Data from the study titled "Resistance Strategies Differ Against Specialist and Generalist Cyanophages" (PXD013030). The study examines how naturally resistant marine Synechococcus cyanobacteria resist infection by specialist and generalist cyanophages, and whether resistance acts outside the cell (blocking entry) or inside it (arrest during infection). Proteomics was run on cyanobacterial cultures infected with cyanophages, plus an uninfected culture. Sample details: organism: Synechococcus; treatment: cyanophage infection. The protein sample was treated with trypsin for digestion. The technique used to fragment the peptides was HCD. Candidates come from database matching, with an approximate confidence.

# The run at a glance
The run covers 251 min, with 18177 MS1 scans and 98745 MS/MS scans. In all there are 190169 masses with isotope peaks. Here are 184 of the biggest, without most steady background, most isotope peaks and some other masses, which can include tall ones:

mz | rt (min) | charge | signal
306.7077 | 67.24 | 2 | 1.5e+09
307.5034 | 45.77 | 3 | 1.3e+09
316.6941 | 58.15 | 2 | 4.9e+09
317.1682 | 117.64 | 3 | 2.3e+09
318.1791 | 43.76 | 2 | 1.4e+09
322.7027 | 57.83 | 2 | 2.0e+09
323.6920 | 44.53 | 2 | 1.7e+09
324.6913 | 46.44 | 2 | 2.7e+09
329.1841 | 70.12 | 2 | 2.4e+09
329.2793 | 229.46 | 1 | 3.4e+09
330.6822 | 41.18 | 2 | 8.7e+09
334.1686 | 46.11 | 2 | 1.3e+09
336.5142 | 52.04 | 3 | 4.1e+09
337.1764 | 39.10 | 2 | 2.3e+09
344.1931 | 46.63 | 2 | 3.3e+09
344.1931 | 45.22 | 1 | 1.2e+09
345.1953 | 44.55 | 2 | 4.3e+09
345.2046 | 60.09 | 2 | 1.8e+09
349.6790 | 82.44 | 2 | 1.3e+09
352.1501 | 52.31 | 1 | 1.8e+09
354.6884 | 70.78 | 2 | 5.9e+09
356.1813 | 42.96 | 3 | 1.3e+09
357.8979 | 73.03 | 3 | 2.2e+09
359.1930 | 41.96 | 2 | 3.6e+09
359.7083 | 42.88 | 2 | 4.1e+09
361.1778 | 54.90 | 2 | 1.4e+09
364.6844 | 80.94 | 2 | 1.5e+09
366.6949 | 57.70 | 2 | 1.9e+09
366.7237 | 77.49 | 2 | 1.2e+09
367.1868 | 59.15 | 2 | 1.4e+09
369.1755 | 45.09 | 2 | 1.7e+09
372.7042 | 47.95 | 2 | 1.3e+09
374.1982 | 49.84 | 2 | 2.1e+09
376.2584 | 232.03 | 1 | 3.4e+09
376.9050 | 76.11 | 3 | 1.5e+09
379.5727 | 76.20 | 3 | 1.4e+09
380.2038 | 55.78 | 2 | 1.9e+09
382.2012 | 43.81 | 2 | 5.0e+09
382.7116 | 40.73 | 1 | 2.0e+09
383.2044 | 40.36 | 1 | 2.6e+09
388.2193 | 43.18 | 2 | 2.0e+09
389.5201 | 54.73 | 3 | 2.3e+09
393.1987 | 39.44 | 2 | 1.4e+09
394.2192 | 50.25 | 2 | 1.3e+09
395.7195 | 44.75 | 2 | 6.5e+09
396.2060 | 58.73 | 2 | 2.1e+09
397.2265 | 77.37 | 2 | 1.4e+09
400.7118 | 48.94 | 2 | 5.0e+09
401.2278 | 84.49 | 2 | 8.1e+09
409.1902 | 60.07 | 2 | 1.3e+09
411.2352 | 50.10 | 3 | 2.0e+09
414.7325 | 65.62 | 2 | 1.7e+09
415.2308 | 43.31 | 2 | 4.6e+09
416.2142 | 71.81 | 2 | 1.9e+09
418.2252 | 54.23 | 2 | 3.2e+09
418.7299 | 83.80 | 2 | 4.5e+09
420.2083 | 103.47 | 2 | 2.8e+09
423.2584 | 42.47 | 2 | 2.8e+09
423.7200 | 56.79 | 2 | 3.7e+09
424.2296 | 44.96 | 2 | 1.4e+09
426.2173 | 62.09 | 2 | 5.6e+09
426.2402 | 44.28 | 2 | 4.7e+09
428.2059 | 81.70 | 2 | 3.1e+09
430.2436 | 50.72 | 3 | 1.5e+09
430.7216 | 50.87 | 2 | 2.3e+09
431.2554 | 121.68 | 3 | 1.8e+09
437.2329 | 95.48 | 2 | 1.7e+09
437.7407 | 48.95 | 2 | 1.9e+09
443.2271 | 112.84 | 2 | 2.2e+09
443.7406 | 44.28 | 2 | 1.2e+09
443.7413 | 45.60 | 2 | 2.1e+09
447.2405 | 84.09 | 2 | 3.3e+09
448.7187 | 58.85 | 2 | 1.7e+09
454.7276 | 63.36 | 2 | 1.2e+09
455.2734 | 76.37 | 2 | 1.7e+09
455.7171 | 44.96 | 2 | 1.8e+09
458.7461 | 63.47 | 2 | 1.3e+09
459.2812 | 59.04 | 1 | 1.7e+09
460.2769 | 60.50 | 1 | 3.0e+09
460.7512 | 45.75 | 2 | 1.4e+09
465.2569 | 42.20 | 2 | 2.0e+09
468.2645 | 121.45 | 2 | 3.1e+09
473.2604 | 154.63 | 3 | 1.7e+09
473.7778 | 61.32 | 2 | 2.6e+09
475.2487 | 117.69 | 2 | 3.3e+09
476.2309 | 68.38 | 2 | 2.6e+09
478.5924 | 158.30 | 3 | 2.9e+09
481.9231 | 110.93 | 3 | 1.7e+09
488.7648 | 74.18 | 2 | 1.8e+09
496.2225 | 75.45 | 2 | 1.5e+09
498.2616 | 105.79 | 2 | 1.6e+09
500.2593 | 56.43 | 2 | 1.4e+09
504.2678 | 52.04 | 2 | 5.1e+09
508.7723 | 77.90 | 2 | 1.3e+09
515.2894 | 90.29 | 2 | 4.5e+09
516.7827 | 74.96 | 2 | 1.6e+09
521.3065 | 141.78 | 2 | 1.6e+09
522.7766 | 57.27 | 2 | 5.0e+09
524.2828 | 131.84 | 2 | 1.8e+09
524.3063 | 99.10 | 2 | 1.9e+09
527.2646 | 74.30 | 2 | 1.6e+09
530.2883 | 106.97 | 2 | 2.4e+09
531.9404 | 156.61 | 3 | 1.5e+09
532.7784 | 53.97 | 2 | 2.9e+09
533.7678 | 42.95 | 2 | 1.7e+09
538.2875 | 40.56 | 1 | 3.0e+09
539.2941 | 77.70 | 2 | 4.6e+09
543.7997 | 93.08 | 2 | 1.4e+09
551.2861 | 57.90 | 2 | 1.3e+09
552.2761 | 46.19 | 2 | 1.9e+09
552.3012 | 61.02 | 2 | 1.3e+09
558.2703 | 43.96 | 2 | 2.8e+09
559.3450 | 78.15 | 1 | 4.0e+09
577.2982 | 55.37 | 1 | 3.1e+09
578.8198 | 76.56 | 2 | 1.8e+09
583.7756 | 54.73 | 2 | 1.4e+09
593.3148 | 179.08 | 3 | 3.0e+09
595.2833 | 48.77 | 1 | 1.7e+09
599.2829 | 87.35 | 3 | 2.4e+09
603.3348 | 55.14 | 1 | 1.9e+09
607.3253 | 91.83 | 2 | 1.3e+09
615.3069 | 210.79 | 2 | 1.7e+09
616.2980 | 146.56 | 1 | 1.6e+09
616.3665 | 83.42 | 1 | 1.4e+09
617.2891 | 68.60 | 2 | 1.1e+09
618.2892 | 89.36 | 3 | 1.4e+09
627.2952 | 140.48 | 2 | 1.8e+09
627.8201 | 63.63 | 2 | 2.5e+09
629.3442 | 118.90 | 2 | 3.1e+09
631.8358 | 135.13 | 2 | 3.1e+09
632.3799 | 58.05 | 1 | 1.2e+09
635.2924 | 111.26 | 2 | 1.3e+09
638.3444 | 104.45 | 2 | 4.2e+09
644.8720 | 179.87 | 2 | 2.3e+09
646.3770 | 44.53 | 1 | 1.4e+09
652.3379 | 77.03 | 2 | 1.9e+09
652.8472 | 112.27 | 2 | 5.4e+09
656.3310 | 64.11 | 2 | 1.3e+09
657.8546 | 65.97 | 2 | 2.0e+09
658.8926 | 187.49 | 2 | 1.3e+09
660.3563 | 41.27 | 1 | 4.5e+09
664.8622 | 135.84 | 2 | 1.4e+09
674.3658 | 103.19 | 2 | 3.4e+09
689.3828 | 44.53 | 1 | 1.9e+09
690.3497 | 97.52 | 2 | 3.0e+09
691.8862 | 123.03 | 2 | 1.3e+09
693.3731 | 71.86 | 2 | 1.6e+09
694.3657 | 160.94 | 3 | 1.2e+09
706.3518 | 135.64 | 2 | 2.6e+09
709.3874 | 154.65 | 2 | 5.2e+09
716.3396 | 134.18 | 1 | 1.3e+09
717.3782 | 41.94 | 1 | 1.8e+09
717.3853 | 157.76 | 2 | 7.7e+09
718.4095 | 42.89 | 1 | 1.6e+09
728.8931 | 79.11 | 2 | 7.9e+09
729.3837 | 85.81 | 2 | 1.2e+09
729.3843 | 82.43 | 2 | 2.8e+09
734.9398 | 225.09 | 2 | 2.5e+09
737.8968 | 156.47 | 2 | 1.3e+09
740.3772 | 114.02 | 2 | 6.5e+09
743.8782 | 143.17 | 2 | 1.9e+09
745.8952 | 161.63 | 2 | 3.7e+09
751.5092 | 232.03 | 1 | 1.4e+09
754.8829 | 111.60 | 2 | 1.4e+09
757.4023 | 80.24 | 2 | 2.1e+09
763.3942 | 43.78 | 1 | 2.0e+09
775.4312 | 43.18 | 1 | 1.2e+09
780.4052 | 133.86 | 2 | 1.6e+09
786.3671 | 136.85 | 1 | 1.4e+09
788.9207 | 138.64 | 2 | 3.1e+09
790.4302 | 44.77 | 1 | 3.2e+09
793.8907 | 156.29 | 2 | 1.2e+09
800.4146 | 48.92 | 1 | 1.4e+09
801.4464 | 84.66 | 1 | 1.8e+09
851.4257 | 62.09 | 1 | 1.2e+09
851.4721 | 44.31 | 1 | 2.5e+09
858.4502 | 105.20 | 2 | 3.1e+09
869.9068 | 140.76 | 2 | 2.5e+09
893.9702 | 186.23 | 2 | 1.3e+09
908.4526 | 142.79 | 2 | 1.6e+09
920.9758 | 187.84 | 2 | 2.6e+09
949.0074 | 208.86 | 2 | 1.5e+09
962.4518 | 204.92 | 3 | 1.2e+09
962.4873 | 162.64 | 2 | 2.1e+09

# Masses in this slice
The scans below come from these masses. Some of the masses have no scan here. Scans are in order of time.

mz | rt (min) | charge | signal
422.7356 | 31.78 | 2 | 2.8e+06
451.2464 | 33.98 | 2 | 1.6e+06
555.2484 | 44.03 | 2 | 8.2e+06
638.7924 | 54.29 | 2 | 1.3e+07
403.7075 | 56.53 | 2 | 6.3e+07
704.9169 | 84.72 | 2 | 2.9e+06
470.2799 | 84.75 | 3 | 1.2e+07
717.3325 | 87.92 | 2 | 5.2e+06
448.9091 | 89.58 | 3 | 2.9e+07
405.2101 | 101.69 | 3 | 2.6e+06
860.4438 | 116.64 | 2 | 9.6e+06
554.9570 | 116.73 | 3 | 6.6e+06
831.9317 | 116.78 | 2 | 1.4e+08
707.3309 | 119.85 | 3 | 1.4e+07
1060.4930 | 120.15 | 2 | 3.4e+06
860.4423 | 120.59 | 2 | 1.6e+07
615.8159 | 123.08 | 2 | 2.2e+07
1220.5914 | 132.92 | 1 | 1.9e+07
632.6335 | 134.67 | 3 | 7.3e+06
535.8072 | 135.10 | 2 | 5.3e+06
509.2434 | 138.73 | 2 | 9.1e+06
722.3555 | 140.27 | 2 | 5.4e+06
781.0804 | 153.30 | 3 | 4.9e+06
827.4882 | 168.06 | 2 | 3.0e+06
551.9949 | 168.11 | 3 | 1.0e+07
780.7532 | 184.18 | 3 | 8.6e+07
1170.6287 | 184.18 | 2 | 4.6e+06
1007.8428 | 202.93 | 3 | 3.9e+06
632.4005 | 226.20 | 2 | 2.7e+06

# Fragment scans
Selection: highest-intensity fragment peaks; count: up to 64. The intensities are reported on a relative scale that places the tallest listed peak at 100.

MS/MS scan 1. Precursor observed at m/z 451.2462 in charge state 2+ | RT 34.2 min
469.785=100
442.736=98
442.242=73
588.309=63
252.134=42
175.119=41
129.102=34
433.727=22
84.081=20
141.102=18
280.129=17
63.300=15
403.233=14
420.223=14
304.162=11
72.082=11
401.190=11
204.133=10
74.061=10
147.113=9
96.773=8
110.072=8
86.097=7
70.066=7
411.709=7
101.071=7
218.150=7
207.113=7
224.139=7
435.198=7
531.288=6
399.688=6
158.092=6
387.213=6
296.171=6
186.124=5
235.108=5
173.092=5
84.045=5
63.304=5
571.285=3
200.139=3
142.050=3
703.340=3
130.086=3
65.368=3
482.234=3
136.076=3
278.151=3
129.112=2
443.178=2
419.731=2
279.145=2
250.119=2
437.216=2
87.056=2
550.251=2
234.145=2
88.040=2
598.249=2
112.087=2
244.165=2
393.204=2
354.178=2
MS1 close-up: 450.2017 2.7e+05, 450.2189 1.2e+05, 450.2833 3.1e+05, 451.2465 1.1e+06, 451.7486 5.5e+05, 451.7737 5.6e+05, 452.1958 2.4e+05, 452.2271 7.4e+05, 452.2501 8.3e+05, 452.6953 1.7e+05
Best hit: QK(+57.02)GQVER, 0.70; else (+57.02)-QKGQVER, 0.05
The fragments leave the site open.
Ion assignments for the first candidate: 72.082 = imm V, 84.045 = imm E-H2O, 101.071 = a(1), 112.087 = imm R-NH3, 158.092 = y(1)-NH3, 175.119 = y(1), 296.171 = b(2)-H2O, 304.162 = y(2), 354.178 = b(3)-NH3, 387.213 = y(6)(2+), 403.233 = y(3), 442.242 = precursor-H2O(2+), 442.736 = precursor-NH3(2+), 482.234 = b(4)-NH3, 531.288 = y(4), 571.285 = y(5)-NH3, 588.309 = y(5)

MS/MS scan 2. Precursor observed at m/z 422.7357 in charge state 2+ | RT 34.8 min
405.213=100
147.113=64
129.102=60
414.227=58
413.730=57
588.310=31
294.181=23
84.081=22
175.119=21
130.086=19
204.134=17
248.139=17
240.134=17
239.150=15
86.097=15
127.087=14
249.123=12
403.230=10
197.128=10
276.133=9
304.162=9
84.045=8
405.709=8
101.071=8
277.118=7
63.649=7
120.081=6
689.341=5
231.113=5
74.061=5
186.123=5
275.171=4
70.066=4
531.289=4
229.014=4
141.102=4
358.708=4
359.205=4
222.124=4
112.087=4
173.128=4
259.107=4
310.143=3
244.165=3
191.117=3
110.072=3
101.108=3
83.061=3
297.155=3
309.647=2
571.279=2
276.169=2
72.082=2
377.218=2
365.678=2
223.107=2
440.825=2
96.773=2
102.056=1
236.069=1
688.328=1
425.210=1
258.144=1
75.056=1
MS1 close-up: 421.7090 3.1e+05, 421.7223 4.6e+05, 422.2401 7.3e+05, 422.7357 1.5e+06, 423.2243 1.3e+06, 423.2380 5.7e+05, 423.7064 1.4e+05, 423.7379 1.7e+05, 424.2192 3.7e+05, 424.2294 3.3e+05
Best hit: QKGQVER, 0.99
Ion assignments: 72.082 = imm V, 84.045 = imm E-H2O, 84.081 = imm K-NH3, 101.071 = a(1), 101.108 = imm K, 102.056 = imm E, 112.087 = imm R-NH3, 175.119 = y(1), 239.150 = b(2)-H2O, 240.134 = b(2)-NH3, 297.155 = b(3)-NH3, 304.162 = y(2), 358.708 = y(6)(2+), 403.230 = y(3), 413.730 = precursor-H2O(2+), 414.227 = precursor-NH3(2+), 425.210 = b(4)-NH3, 531.289 = y(4), 571.279 = y(5)-NH3, 588.310 = y(5)

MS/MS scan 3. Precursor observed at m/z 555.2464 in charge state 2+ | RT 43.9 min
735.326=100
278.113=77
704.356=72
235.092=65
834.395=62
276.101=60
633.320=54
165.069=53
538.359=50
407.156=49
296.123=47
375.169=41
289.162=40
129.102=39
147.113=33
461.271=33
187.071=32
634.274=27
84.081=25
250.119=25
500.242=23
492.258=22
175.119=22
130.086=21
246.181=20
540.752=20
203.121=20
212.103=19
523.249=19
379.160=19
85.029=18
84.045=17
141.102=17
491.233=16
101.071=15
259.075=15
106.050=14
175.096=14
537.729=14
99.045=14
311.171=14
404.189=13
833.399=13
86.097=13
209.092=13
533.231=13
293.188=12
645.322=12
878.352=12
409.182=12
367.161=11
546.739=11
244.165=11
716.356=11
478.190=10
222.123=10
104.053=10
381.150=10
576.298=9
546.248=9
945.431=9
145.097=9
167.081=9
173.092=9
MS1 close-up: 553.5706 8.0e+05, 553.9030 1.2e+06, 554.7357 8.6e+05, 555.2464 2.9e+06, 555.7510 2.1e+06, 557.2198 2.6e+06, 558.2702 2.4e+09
Best hit: M(+15.99)QVTTEDGGR, 0.99
Ion assignments: 84.045 = imm E-H2O, 101.071 = imm Q, 104.053 = imm M, 175.119 = y(1), 212.103 = b(2)-CH4SO, 259.075 = b(2)-NH3, 276.101 = b(2), 289.162 = y(3), 311.171 = b(3)-CH4SO, 375.169 = b(3), 404.189 = y(4), 523.249 = precursor-CH4SO(2+), 533.231 = y(5), 546.248 = precursor-H2O(2+), 546.739 = precursor-NH3(2+), 634.274 = y(6), 735.326 = y(7), 834.395 = y(8), 878.352 = b(8), 945.431 = y(9)-NH3

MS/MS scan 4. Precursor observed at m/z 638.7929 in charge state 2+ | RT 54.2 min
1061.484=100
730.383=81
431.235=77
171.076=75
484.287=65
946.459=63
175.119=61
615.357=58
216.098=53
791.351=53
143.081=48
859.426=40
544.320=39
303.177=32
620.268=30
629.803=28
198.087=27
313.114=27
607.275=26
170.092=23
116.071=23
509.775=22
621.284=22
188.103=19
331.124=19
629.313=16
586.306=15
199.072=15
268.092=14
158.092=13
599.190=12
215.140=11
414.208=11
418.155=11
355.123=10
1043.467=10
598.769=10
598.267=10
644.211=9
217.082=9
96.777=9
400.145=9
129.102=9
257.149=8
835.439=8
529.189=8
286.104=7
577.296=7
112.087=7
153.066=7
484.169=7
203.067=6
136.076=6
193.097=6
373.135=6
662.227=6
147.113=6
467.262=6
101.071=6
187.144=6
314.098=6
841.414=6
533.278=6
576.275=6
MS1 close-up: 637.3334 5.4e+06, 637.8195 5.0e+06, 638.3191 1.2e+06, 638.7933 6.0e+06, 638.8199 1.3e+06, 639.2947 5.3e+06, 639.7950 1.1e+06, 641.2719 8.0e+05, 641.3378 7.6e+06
Best hit: (+57.02)-GTDSEDAIQQR, 0.70
Ion assignments: 101.071 = imm Q, 112.087 = imm R-NH3, 158.092 = y(1)-NH3, 175.119 = y(1), 188.103 = a(2), 198.087 = b(2)-H2O, 199.072 = int TD-H2O, 203.067 = int DS, 216.098 = b(2), 217.082 = int TD, 303.177 = y(2), 313.114 = b(3)-H2O, 331.124 = b(3), 400.145 = b(4)-H2O, 414.208 = y(3)-NH3, 418.155 = b(4), 431.235 = y(3), 529.189 = b(5)-H2O, 544.320 = y(4), 615.357 = y(5), 644.211 = b(6)-H2O, 662.227 = b(6), 730.383 = y(6), 841.414 = y(7)-H2O, 859.426 = y(7), 946.459 = y(8), 1043.467 = y(9)-H2O, 1061.484 = y(9)

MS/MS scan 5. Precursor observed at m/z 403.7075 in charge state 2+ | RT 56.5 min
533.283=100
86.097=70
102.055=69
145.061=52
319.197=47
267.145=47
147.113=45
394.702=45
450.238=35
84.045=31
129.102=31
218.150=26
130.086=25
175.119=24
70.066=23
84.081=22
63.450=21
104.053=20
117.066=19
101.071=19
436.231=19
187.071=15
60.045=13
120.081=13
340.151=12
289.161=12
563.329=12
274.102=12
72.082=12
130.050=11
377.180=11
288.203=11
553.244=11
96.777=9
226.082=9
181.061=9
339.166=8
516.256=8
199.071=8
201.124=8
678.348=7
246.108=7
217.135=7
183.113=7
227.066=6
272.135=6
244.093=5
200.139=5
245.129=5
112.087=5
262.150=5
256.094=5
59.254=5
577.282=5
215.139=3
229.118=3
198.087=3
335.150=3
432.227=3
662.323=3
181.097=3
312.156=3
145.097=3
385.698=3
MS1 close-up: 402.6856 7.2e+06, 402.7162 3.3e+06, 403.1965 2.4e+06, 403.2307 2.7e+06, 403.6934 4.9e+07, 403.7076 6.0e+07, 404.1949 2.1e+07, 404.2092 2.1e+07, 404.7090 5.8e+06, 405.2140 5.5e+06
Best hit: QDLMTAK, 0.99
Ion assignments: 84.045 = imm Q-NH3, 84.081 = imm K-NH3, 86.097 = imm L/I, 101.071 = a(1), 104.053 = imm M, 129.102 = y(1)-H2O, 130.086 = y(1)-NH3, 147.113 = y(1), 200.139 = y(2)-H2O, 201.124 = y(2)-NH3, 218.150 = y(2), 226.082 = b(2)-H2O, 227.066 = b(2)-NH3, 244.093 = b(2), 319.197 = y(3), 339.166 = b(3)-H2O, 340.151 = b(3)-NH3, 394.702 = precursor-H2O(2+), 432.227 = y(4)-H2O, 450.238 = y(4), 678.348 = y(6)
Probable second peptide in the scan: SGEPFNR (2+, m/z 403.69): 145.061 = b(2), 175.119 = y(1), 274.102 = b(3), 289.161 = y(2), 436.231 = y(3), 533.283 = y(4), 662.323 = y(5)

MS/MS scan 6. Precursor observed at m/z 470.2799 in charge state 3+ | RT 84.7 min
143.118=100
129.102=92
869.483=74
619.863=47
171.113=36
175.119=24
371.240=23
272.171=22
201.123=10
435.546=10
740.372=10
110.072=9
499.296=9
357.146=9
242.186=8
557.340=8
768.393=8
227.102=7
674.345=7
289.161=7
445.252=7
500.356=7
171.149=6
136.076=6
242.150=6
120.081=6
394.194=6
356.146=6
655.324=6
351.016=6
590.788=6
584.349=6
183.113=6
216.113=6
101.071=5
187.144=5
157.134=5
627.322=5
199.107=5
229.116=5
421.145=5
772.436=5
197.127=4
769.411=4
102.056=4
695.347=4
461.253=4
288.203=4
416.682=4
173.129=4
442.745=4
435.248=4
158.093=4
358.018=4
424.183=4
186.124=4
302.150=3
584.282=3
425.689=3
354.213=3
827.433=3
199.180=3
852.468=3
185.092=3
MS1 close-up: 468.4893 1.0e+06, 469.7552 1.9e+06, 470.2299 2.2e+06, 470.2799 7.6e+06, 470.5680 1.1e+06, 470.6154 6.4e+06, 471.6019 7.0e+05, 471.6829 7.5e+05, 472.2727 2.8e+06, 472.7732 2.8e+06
Best hit: AVAGLKPSQSVPVR, 0.99
Ion assignments: 101.071 = imm Q, 143.118 = a(2), 158.093 = y(1)-NH3, 171.113 = b(2), 175.119 = y(1), 185.092 = int PS, 186.124 = y(3)(2+), 197.127 = int VP, 242.150 = b(3), 242.186 = int LK, 354.213 = y(3)-NH3, 371.240 = y(3), 435.248 = y(8)(2+), 499.296 = y(9)(2+), 557.340 = y(5), 584.349 = y(11)(2+), 619.863 = y(12)(2+), 772.436 = y(7), 869.483 = y(8)

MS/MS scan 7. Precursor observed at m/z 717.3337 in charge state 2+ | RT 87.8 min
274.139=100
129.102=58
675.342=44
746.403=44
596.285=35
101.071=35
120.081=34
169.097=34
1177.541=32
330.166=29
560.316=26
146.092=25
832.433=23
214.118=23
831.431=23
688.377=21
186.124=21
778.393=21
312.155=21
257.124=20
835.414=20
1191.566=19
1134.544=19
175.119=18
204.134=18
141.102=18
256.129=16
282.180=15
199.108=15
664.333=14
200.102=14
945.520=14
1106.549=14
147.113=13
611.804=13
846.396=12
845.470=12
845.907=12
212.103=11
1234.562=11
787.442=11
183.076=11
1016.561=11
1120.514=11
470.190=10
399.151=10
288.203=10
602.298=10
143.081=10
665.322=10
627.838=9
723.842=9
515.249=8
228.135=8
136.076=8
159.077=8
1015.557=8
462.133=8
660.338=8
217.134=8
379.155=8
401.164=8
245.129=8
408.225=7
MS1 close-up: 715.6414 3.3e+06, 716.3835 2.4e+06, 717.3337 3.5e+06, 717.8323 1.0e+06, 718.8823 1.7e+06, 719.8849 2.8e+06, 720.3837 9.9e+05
Best hit: AQGGGGGNPAM(+57.02)QFGK, 0.30
Ion assignments: 101.071 = imm Q, 120.081 = imm F, 129.102 = y(1)-H2O, 147.113 = y(1), 183.076 = b(2)-NH3, 186.124 = y(2)-H2O, 200.102 = b(2), 204.134 = y(2), 257.124 = b(3), 835.414 = y(7), 1120.514 = y(11), 1177.541 = y(12), 1234.562 = y(13)

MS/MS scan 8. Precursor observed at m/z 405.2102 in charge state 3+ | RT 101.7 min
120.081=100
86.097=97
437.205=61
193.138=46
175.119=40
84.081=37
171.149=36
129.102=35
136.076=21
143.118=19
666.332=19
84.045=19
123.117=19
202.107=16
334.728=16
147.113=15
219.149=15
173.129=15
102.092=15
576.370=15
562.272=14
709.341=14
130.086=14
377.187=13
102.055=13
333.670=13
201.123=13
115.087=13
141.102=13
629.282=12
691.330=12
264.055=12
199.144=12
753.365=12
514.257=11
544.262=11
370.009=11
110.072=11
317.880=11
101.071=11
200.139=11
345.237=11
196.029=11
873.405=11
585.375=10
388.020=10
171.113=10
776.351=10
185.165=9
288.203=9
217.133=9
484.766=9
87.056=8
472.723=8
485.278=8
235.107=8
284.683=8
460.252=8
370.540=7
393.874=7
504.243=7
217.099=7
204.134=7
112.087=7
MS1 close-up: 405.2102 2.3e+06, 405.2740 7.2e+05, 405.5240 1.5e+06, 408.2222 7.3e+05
Best hit: VVAAPFDHMAR, 0.99
Ion assignments: 110.072 = imm H, 112.087 = imm R-NH3, 120.081 = imm F, 171.149 = a(2), 175.119 = y(1), 199.144 = b(2), 437.205 = y(7)(2+), 472.723 = y(8)(2+), 514.257 = y(4), 629.282 = y(5), 776.351 = y(6), 873.405 = y(7)

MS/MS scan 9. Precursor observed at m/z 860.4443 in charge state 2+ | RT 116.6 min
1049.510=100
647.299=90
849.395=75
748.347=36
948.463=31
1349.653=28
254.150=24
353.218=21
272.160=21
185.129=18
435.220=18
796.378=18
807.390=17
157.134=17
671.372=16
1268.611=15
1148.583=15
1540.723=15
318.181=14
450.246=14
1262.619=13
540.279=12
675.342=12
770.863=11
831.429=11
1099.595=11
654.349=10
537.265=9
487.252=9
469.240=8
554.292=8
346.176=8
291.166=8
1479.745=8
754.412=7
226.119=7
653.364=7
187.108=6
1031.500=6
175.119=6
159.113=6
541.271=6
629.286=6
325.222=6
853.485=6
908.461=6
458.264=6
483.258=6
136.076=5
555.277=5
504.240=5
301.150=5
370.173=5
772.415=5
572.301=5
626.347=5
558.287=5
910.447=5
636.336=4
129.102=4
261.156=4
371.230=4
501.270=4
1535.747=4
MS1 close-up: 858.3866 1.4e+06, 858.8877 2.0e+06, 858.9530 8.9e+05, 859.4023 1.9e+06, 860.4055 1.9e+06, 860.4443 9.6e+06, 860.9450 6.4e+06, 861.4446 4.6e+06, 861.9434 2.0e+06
Best hit: unassigned

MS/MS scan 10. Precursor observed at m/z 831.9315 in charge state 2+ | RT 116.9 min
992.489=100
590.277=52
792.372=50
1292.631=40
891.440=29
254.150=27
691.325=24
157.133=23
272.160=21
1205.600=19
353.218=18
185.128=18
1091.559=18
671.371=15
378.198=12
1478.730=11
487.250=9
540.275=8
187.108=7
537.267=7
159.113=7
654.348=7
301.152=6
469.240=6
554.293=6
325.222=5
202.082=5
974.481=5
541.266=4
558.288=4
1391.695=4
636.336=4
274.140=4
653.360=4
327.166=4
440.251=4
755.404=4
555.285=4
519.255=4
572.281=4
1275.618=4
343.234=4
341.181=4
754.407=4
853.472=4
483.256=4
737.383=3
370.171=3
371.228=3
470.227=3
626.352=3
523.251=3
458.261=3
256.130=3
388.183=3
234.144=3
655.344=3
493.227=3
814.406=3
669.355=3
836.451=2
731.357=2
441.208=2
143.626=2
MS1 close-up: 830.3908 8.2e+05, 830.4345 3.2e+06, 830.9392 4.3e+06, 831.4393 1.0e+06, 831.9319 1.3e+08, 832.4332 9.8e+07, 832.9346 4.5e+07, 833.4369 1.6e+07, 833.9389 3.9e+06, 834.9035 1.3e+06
Best hit: AISVSNVTVTTPDGSSK, 0.99
Ion assignments: 157.133 = a(2), 159.113 = int SV-CO, 185.128 = b(2), 187.108 = int SV, 202.082 = int SN, 234.144 = y(2), 254.150 = b(3)-H2O, 256.130 = int SVS-H2O, 272.160 = b(3), 274.140 = int SVS, 301.152 = int VSN, 343.234 = a(4), 353.218 = b(4)-H2O, 371.228 = b(4), 378.198 = y(4), 388.183 = int SVSN, 440.251 = b(5)-H2O, 458.261 = b(5), 493.227 = y(5), 554.293 = b(6)-H2O, 590.277 = y(6), 653.360 = b(7)-H2O, 654.348 = b(7)-NH3, 671.371 = b(7), 691.325 = y(7), 731.357 = y(15)-NH3(2+), 754.407 = b(8)-H2O, 792.372 = y(8), 853.472 = b(9)-H2O, 891.440 = y(9), 974.481 = y(10)-H2O, 992.489 = y(10), 1091.559 = y(11), 1205.600 = y(12), 1292.631 = y(13), 1391.695 = y(14), 1478.730 = y(15)

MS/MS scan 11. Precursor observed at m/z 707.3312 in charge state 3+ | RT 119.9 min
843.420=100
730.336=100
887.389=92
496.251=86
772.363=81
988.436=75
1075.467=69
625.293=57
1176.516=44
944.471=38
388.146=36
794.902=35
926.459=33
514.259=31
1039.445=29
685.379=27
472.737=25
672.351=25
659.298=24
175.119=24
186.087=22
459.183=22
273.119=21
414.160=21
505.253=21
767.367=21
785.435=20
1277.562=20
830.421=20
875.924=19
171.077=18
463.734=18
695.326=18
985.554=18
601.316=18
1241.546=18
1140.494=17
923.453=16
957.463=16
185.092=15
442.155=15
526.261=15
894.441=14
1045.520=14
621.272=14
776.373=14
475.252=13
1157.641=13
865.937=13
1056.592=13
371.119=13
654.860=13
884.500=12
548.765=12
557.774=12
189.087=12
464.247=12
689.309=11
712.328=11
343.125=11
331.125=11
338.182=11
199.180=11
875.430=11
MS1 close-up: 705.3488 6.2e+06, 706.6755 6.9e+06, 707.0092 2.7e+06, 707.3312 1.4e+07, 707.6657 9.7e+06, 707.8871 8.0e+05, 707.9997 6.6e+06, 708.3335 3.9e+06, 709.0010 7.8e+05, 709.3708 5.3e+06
Best hit: KATADGDALTTSTDFEGTYR, 0.99
Ion assignments: 171.077 = int TS-H2O, 175.119 = y(1), 189.087 = int TS, 338.182 = y(2), 463.734 = b(10)-H2O(2+), 472.737 = b(10)(2+), 496.251 = y(4), 514.259 = b(11)-H2O(2+), 526.261 = b(6)-H2O, 557.774 = b(12)-H2O(2+), 625.293 = y(5), 659.298 = b(7), 712.328 = b(8)-H2O, 730.336 = b(8), 772.363 = y(6), 843.420 = b(9), 887.389 = y(7), 926.459 = b(10)-H2O, 944.471 = b(10), 988.436 = y(8), 1045.520 = b(11), 1075.467 = y(9), 1176.516 = y(10), 1277.562 = y(11)

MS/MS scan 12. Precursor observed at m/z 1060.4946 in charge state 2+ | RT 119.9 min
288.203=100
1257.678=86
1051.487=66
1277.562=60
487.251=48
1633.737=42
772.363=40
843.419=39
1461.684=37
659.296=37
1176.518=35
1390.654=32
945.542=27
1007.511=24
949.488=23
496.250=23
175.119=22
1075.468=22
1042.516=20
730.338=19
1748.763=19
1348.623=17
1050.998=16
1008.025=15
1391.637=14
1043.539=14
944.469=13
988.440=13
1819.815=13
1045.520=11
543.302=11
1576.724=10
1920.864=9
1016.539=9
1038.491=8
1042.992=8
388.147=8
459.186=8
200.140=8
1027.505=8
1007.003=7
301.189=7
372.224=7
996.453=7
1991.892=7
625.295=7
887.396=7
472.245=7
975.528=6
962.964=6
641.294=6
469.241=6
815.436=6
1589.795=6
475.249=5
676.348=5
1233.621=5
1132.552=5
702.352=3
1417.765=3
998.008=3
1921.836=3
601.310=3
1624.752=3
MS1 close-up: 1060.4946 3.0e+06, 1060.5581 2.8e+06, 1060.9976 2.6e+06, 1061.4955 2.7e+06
The same neutral mass as scan 11, in a different charge state and at about the same time. Recurring here: scan 11's y(4), y(5), y(6), y(7), y(8), y(9), y(10) and y(11).
Best hit: KATADGDALTTSTDFEGTYR, 0.99
Ion assignments: 175.119 = y(1), 200.140 = b(2), 301.189 = b(3), 372.224 = b(4), 469.241 = b(5)-H2O, 487.251 = b(5), 496.250 = y(4), 625.295 = y(5), 641.294 = b(7)-H2O, 659.296 = b(7), 730.338 = b(8), 772.363 = y(6), 843.419 = b(9), 887.396 = y(7), 944.469 = b(10), 988.440 = y(8), 996.453 = y(19)(2+), 1027.505 = b(11)-H2O, 1045.520 = b(11), 1051.487 = precursor-H2O(2+), 1075.468 = y(9), 1132.552 = b(12), 1176.518 = y(10), 1277.562 = y(11), 1348.623 = b(14), 1390.654 = y(12), 1461.684 = y(13), 1576.724 = y(14), 1624.752 = b(16), 1633.737 = y(15), 1748.763 = y(16), 1819.815 = y(17), 1920.864 = y(18), 1991.892 = y(19)

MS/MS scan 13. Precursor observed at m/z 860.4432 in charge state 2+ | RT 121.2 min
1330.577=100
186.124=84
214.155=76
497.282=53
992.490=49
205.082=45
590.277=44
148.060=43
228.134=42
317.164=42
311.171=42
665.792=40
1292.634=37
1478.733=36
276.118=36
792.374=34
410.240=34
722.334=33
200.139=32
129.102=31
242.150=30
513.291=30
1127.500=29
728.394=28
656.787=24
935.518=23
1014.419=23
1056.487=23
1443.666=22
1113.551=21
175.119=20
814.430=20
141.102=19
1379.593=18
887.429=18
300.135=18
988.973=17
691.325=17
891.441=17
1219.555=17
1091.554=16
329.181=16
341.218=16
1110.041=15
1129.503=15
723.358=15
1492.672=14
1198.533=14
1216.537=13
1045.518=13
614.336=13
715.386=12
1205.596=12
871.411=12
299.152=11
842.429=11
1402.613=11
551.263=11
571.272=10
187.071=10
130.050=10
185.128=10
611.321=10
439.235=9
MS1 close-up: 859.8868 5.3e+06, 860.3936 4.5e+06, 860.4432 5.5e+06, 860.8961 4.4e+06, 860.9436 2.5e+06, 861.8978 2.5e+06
Against scan 10, this peptide measures about 57.02 Da heavier. Recurring here: that scan's y(7), y(8), y(9), y(10), y(11), y(12), y(13) and y(15). Shifted by that mass: that scan's b(2) to 242.150, b(3) to 329.181, b(7) to 728.394.
Best hit: (+57.02)-AISVSNVTVTTPDGSSK, 0.65
Ion assignments: 129.102 = y(1)-H2O, 214.155 = a(2), 242.150 = b(2), 311.171 = b(3)-H2O, 329.181 = b(3), 410.240 = b(4)-H2O, 590.277 = y(6), 691.325 = y(7), 728.394 = b(7), 792.374 = y(8), 891.441 = y(9), 992.490 = y(10), 1091.554 = y(11), 1205.596 = y(12), 1292.634 = y(13), 1478.733 = y(15)

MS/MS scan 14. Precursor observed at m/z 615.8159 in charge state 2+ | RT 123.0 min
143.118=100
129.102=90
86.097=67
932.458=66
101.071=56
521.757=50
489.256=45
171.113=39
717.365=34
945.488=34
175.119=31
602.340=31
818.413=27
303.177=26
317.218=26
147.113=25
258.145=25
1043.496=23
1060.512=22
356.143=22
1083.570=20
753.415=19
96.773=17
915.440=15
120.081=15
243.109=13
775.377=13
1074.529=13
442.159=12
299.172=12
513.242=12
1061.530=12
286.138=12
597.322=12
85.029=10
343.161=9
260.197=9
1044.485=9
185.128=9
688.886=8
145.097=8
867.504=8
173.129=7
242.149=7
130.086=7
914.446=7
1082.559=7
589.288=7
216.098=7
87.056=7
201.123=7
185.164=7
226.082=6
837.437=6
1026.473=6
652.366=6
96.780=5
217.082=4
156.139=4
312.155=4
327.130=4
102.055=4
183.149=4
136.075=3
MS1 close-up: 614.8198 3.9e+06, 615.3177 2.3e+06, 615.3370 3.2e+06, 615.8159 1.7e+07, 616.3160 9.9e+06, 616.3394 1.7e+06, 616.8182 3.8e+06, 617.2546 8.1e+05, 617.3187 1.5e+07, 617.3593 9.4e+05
Best hit: GIQNTDLWQR, 0.99
Ion assignments: 86.097 = imm L/I, 87.056 = imm N, 101.071 = imm Q, 143.118 = a(2), 171.113 = b(2), 175.119 = y(1), 216.098 = int NT, 217.082 = int TD, 242.149 = int IQ, 243.109 = int QN, 299.172 = b(3), 303.177 = y(2), 489.256 = y(3), 521.757 = y(8)-H2O(2+), 602.340 = y(4), 717.365 = y(5), 818.413 = y(6), 914.446 = y(7)-H2O, 932.458 = y(7), 1043.496 = y(8)-NH3, 1060.512 = y(8)

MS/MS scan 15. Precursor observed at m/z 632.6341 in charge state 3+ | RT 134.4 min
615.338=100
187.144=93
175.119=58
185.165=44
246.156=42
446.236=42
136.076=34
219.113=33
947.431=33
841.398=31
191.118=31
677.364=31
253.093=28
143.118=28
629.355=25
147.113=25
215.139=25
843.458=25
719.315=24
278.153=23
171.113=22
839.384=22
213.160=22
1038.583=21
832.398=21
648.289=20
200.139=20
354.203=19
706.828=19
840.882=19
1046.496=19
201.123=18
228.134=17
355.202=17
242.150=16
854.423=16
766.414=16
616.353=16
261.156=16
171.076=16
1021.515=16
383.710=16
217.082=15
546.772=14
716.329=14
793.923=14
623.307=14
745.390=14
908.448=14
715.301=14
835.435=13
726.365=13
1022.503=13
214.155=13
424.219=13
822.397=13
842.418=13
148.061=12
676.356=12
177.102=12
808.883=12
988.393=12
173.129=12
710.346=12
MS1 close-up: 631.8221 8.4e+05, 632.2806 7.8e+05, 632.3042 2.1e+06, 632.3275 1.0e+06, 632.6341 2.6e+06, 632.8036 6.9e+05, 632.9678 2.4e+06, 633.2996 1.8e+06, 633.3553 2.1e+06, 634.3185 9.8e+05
Best hit: HDYEAVASDAAHGLFHR, 0.80
Ion assignments: 136.076 = imm Y, 175.119 = y(1), 242.150 = int AVA, 253.093 = b(2), 278.153 = y(4)-NH3(2+), 383.710 = y(6)(2+), 446.236 = y(8)-NH3(2+), 546.772 = y(10)-H2O(2+), 629.355 = y(5), 676.356 = y(13)(2+), 715.301 = b(6), 719.315 = b(14)(2+), 766.414 = y(6), 822.397 = y(15)(2+), 988.393 = b(9)

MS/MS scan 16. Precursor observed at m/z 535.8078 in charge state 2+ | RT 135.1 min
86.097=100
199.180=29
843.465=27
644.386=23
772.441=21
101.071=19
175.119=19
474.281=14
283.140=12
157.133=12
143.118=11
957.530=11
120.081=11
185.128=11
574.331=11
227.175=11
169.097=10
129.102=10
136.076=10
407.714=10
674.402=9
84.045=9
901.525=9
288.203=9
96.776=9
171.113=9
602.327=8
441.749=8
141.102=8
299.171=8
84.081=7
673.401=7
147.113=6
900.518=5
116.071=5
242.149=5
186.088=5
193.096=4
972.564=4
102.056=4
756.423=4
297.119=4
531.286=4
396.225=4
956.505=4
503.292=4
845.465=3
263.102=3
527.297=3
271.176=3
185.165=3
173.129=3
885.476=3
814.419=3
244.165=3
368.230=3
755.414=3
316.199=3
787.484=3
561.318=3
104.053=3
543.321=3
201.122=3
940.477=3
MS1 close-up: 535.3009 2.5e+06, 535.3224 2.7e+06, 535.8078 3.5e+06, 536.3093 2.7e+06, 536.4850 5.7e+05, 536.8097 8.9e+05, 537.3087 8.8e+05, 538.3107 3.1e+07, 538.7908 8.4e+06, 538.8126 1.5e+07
Best hit: LGQQGLWIR, 0.99
Ion assignments: 84.045 = imm Q-NH3, 86.097 = imm L/I, 101.071 = imm Q, 143.118 = a(2), 171.113 = b(2), 175.119 = y(1), 271.176 = a(3), 288.203 = y(2), 299.171 = b(3), 474.281 = y(3), 527.297 = precursor-NH3(2+), 644.386 = y(5), 755.414 = y(6)-NH3, 772.441 = y(6), 957.530 = y(8)

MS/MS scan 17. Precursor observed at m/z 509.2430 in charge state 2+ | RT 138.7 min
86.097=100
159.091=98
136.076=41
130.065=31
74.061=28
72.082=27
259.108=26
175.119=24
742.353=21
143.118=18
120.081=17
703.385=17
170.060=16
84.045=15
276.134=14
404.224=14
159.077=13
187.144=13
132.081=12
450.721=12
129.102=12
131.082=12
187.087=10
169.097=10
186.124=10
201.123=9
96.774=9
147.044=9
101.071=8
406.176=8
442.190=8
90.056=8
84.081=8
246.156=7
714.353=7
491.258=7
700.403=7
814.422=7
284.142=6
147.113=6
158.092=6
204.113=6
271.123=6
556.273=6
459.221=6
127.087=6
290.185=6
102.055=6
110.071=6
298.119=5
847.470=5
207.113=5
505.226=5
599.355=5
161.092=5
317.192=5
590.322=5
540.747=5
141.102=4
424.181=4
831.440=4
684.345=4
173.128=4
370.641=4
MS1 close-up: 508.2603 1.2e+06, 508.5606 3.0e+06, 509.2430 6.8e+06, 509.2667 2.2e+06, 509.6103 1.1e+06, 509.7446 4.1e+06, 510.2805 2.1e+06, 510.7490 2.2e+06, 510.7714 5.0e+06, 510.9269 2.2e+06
Best hit: (+57.02)-TGDKPWWA, 0.30; else TGDK(+57.02)PWWA, 0.25; else TGD(+57.02)KPWWA, 0.20
The fragments leave the site open.
Ion assignments for the first candidate: 74.061 = imm T, 84.081 = imm K-NH3, 90.056 = y(1), 131.082 = a(1), 159.077 = b(1), 159.091 = imm W, 276.134 = y(2), 442.190 = b(4)-NH3, 459.221 = b(4), 556.273 = b(5), 714.353 = a(6), 742.353 = b(6)

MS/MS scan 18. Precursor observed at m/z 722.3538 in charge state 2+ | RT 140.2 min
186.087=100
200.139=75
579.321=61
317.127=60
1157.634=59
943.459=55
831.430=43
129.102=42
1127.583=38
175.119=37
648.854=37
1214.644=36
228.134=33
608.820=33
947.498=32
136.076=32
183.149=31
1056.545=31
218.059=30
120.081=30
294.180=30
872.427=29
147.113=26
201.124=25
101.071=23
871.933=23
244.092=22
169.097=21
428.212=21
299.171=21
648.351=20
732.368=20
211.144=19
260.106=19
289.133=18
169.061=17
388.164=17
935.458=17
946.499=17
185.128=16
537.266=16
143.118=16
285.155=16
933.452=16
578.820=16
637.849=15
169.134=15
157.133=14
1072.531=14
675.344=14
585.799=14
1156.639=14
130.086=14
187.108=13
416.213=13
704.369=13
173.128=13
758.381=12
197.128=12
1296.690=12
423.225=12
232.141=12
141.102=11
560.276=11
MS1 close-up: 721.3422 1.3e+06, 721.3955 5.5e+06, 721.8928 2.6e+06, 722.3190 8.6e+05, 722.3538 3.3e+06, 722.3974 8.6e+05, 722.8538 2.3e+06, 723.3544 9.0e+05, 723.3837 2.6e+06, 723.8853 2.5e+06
Best hit: C(+57.02)GVALANSYYLGR, 0.99
Ion assignments: 136.076 = imm Y, 175.119 = y(1), 218.059 = b(2), 228.134 = int GVA, 232.141 = y(2), 289.133 = a(3), 299.171 = int LAN, 317.127 = b(3), 388.164 = b(4), 758.381 = y(6), 872.427 = y(7), 943.459 = y(8), 1056.545 = y(9), 1127.583 = y(10)

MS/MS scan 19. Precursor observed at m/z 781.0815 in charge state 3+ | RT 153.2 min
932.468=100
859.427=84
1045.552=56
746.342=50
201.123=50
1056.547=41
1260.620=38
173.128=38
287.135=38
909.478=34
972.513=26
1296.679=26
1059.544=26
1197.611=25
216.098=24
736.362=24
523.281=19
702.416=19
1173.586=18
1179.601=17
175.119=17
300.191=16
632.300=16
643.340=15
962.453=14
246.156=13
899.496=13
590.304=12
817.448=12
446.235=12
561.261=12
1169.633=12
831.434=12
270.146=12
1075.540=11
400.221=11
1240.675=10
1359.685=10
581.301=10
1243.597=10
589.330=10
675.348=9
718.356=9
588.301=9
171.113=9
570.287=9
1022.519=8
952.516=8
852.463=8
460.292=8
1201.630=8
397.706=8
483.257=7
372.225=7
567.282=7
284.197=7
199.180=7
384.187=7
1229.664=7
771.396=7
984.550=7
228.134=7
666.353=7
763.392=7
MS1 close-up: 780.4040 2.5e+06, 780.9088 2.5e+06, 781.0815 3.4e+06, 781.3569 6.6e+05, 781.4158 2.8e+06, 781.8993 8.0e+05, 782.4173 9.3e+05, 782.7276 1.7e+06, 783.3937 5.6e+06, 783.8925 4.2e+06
Best hit: AVILTHSETSTGVIN(+0.98)DLETIAR, 0.99
Ion assignments: 171.113 = b(2), 175.119 = y(1), 246.156 = y(2), 284.197 = b(3), 400.221 = y(7)-H2O(2+), 460.292 = y(4), 523.281 = y(9)(2+), 589.330 = y(5), 590.304 = b(12)-H2O(2+), 643.340 = y(12)-NH3(2+), 702.416 = y(6), 817.448 = y(7), 932.468 = y(8), 952.516 = b(9), 1045.552 = y(9), 1075.540 = b(21)-NH3(2+), 1179.601 = b(12)-H2O, 1197.611 = b(12), 1296.679 = b(13)

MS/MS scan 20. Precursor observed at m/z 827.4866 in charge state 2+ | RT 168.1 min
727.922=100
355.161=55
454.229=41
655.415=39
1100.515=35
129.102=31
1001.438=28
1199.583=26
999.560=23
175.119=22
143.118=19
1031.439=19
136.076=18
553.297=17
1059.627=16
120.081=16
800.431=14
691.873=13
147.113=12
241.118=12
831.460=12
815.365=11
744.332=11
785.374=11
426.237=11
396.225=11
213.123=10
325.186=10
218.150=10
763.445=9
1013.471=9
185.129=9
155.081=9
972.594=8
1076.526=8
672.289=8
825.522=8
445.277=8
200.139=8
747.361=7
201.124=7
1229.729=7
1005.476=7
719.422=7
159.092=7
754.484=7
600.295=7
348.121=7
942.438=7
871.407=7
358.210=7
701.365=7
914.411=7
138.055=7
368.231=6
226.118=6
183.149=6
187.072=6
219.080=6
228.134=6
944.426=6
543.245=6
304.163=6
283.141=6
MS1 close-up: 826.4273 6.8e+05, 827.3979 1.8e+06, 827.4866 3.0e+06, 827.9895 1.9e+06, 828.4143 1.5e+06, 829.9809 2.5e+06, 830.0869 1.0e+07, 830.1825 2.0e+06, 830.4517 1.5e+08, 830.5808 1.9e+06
Best hit: KAPGAGLSFAVPINLAK, 0.99
Ion assignments: 120.081 = imm F, 129.102 = y(1)-H2O, 147.113 = y(1), 200.139 = b(2), 201.124 = y(2)-NH3, 218.150 = y(2), 226.118 = int APG, 283.141 = int PGAG, 325.186 = int PIN, 396.225 = int PGAGL, 445.277 = y(4), 655.415 = y(6), 727.922 = y(15)(2+), 754.484 = y(7), 763.445 = y(16)(2+), 825.522 = y(8), 972.594 = y(9), 999.560 = b(11), 1059.627 = y(10), 1229.729 = y(12)

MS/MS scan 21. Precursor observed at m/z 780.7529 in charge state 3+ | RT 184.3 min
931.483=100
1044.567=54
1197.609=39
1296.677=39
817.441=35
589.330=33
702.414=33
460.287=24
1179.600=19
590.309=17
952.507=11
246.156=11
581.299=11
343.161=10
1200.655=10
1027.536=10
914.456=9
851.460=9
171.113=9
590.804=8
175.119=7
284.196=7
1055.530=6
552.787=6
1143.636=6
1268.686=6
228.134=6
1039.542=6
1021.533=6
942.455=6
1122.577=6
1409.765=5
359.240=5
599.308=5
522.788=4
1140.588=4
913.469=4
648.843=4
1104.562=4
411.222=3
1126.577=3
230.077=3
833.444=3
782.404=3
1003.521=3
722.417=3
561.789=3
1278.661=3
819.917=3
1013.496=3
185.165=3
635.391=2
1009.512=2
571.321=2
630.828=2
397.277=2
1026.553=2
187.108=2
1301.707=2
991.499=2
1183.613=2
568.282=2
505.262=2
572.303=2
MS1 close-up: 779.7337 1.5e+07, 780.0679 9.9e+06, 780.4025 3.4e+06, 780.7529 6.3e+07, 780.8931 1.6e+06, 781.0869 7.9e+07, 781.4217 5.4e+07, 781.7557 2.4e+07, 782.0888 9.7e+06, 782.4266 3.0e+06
Against scan 19, this peptide measures about 0.99 Da lighter. Shared peaks include that scan's b(12), b(13), y(1), y(2), y(4), y(5), y(6) and y(7). Shifted by that mass, divided by the ion's charge: that scan's y(8) to 931.483, y(9) to 1044.567, y(9)(2+) to 522.788.
Best hit: AVILTHSETSTGVINDLETIAR, 0.99
Ion assignments: 171.113 = b(2), 175.119 = y(1), 228.134 = int IN, 230.077 = int ND, 246.156 = y(2), 284.196 = b(3), 343.161 = int IND, 359.240 = y(3), 397.277 = b(4), 460.287 = y(4), 522.788 = y(9)(2+), 561.789 = b(11)-H2O(2+), 571.321 = y(5)-H2O, 572.303 = y(5)-NH3, 589.330 = y(5), 590.309 = b(12)-H2O(2+), 599.308 = b(12)(2+), 635.391 = b(6), 648.843 = b(13)(2+), 702.414 = y(6), 722.417 = b(7), 817.441 = y(7), 819.917 = b(16)(2+), 833.444 = b(8)-H2O, 851.460 = b(8), 913.469 = y(8)-H2O, 914.456 = y(8)-NH3, 931.483 = y(8), 952.507 = b(9), 991.499 = b(19)(2+), 1021.533 = b(10)-H2O, 1026.553 = y(9)-H2O, 1027.536 = y(9)-NH3, 1039.542 = b(10), 1044.567 = y(9), 1122.577 = b(11)-H2O, 1140.588 = b(11), 1143.636 = y(10), 1179.600 = b(12)-H2O, 1197.609 = b(12), 1200.655 = y(11), 1268.686 = a(13), 1278.661 = b(13)-H2O, 1296.677 = b(13), 1301.707 = y(12), 1409.765 = b(14)

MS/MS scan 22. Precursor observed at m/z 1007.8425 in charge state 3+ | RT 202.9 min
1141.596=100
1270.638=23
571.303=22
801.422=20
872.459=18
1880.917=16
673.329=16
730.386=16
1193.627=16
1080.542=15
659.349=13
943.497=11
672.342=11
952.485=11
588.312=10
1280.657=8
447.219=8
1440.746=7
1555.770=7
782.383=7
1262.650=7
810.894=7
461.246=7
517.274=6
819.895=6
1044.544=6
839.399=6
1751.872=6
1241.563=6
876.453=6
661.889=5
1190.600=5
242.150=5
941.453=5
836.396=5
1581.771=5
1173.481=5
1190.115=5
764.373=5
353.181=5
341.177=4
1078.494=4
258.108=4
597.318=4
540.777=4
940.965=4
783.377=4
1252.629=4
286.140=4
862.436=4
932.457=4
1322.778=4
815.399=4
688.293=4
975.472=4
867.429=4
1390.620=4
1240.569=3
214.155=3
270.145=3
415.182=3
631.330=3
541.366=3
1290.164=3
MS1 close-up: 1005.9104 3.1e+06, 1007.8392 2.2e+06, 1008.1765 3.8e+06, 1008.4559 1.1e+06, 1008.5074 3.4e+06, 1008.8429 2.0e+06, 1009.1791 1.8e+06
Best hit: AASGHTGSLGLQLSWDGLEPTAAAAAAAEAAR, 0.99
Ion assignments: 214.155 = int LQ-CO, 242.150 = int LQ, 270.145 = int PTA, 286.140 = int DGL, 415.182 = int DGLE, 517.274 = y(5), 540.777 = b(12)(2+), 571.303 = y(13)(2+), 588.312 = y(6), 597.318 = b(13)(2+), 659.349 = y(7), 730.386 = y(8), 764.373 = b(9)-H2O, 782.383 = b(9), 801.422 = y(9), 810.894 = b(17)-H2O(2+), 819.895 = b(17)(2+), 839.399 = b(10), 867.429 = b(18)-H2O(2+), 872.459 = y(10), 932.457 = b(19)-NH3(2+), 940.965 = b(19)(2+), 943.497 = y(11), 952.485 = b(11), 1044.544 = y(12), 1080.542 = b(12), 1141.596 = y(13), 1193.627 = b(13), 1252.629 = y(14)-H2O, 1262.650 = b(14)-H2O, 1270.638 = y(14), 1280.657 = b(14), 1440.746 = y(16), 1555.770 = y(17), 1581.771 = b(16), 1751.872 = b(18), 1880.917 = b(19)

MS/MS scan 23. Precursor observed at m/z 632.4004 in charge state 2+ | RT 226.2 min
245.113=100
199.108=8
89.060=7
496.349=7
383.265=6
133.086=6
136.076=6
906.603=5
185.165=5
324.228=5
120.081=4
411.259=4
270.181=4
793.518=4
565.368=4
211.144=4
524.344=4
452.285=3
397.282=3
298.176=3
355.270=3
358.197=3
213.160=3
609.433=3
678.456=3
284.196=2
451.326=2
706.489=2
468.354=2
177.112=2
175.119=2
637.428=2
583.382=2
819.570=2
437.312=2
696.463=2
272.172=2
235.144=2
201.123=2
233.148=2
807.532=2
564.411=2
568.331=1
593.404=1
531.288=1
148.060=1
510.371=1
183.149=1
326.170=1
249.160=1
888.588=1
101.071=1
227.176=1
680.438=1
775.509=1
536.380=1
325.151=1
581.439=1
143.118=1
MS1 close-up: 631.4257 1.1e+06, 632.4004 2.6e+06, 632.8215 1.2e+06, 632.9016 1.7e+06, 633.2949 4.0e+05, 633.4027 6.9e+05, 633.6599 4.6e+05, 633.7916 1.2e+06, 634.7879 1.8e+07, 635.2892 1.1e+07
Best hit: IVGLLLSPLLPE, 0.99
Ion assignments: 148.060 = y(1), 183.149 = int PL-CO, 185.165 = a(2), 201.123 = int LS, 211.144 = int PL, 213.160 = b(2), 227.176 = int LL, 245.113 = y(2), 270.181 = b(3), 284.196 = int GLL, 298.176 = int LSP, 324.228 = int PLL, 355.270 = a(4), 358.197 = y(3), 383.265 = b(4), 397.282 = int GLLL, 411.259 = int LLSP, 468.354 = a(5), 496.349 = b(5), 568.331 = y(5), 581.439 = a(6), 609.433 = b(6), 678.456 = b(7)-H2O, 696.463 = b(7), 775.509 = b(8)-H2O, 793.518 = b(8), 888.588 = b(9)-H2O, 906.603 = b(9)

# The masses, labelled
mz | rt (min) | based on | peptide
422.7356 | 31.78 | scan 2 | QKGQVER
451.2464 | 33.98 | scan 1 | QK(+57.02)GQVER (uncertain)
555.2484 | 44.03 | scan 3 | M(+15.99)QVTTEDGGR
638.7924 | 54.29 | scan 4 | (+57.02)-GTDSEDAIQQR (uncertain)
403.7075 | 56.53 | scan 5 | QDLMTAK
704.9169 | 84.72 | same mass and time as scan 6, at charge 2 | AVAGLKPSQSVPVR
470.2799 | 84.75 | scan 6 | AVAGLKPSQSVPVR
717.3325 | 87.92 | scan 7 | AQGGGGGNPAM(+57.02)QFGK (only a guess)
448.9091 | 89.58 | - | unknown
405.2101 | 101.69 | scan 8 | VVAAPFDHMAR
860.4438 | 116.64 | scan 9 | unknown
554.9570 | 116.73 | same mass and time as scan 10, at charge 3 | AISVSNVTVTTPDGSSK
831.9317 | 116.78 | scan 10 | AISVSNVTVTTPDGSSK
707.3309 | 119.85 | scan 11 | KATADGDALTTSTDFEGTYR
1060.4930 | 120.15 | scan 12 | KATADGDALTTSTDFEGTYR
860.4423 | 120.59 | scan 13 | (+57.02)-AISVSNVTVTTPDGSSK (uncertain)
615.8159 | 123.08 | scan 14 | GIQNTDLWQR
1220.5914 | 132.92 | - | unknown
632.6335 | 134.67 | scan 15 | HDYEAVASDAAHGLFHR (uncertain)
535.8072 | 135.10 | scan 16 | LGQQGLWIR
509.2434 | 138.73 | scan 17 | (+57.02)-TGDKPWWA (only a guess)
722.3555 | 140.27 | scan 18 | C(+57.02)GVALANSYYLGR
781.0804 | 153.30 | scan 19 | AVILTHSETSTGVIN(+0.98)DLETIAR
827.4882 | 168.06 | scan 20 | KAPGAGLSFAVPINLAK
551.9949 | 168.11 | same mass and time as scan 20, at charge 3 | KAPGAGLSFAVPINLAK
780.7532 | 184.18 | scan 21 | AVILTHSETSTGVINDLETIAR
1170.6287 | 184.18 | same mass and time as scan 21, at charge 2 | AVILTHSETSTGVINDLETIAR
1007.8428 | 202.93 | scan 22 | AASGHTGSLGLQLSWDGLEPTAAAAAAAEAAR
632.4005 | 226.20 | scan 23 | IVGLLLSPLLPE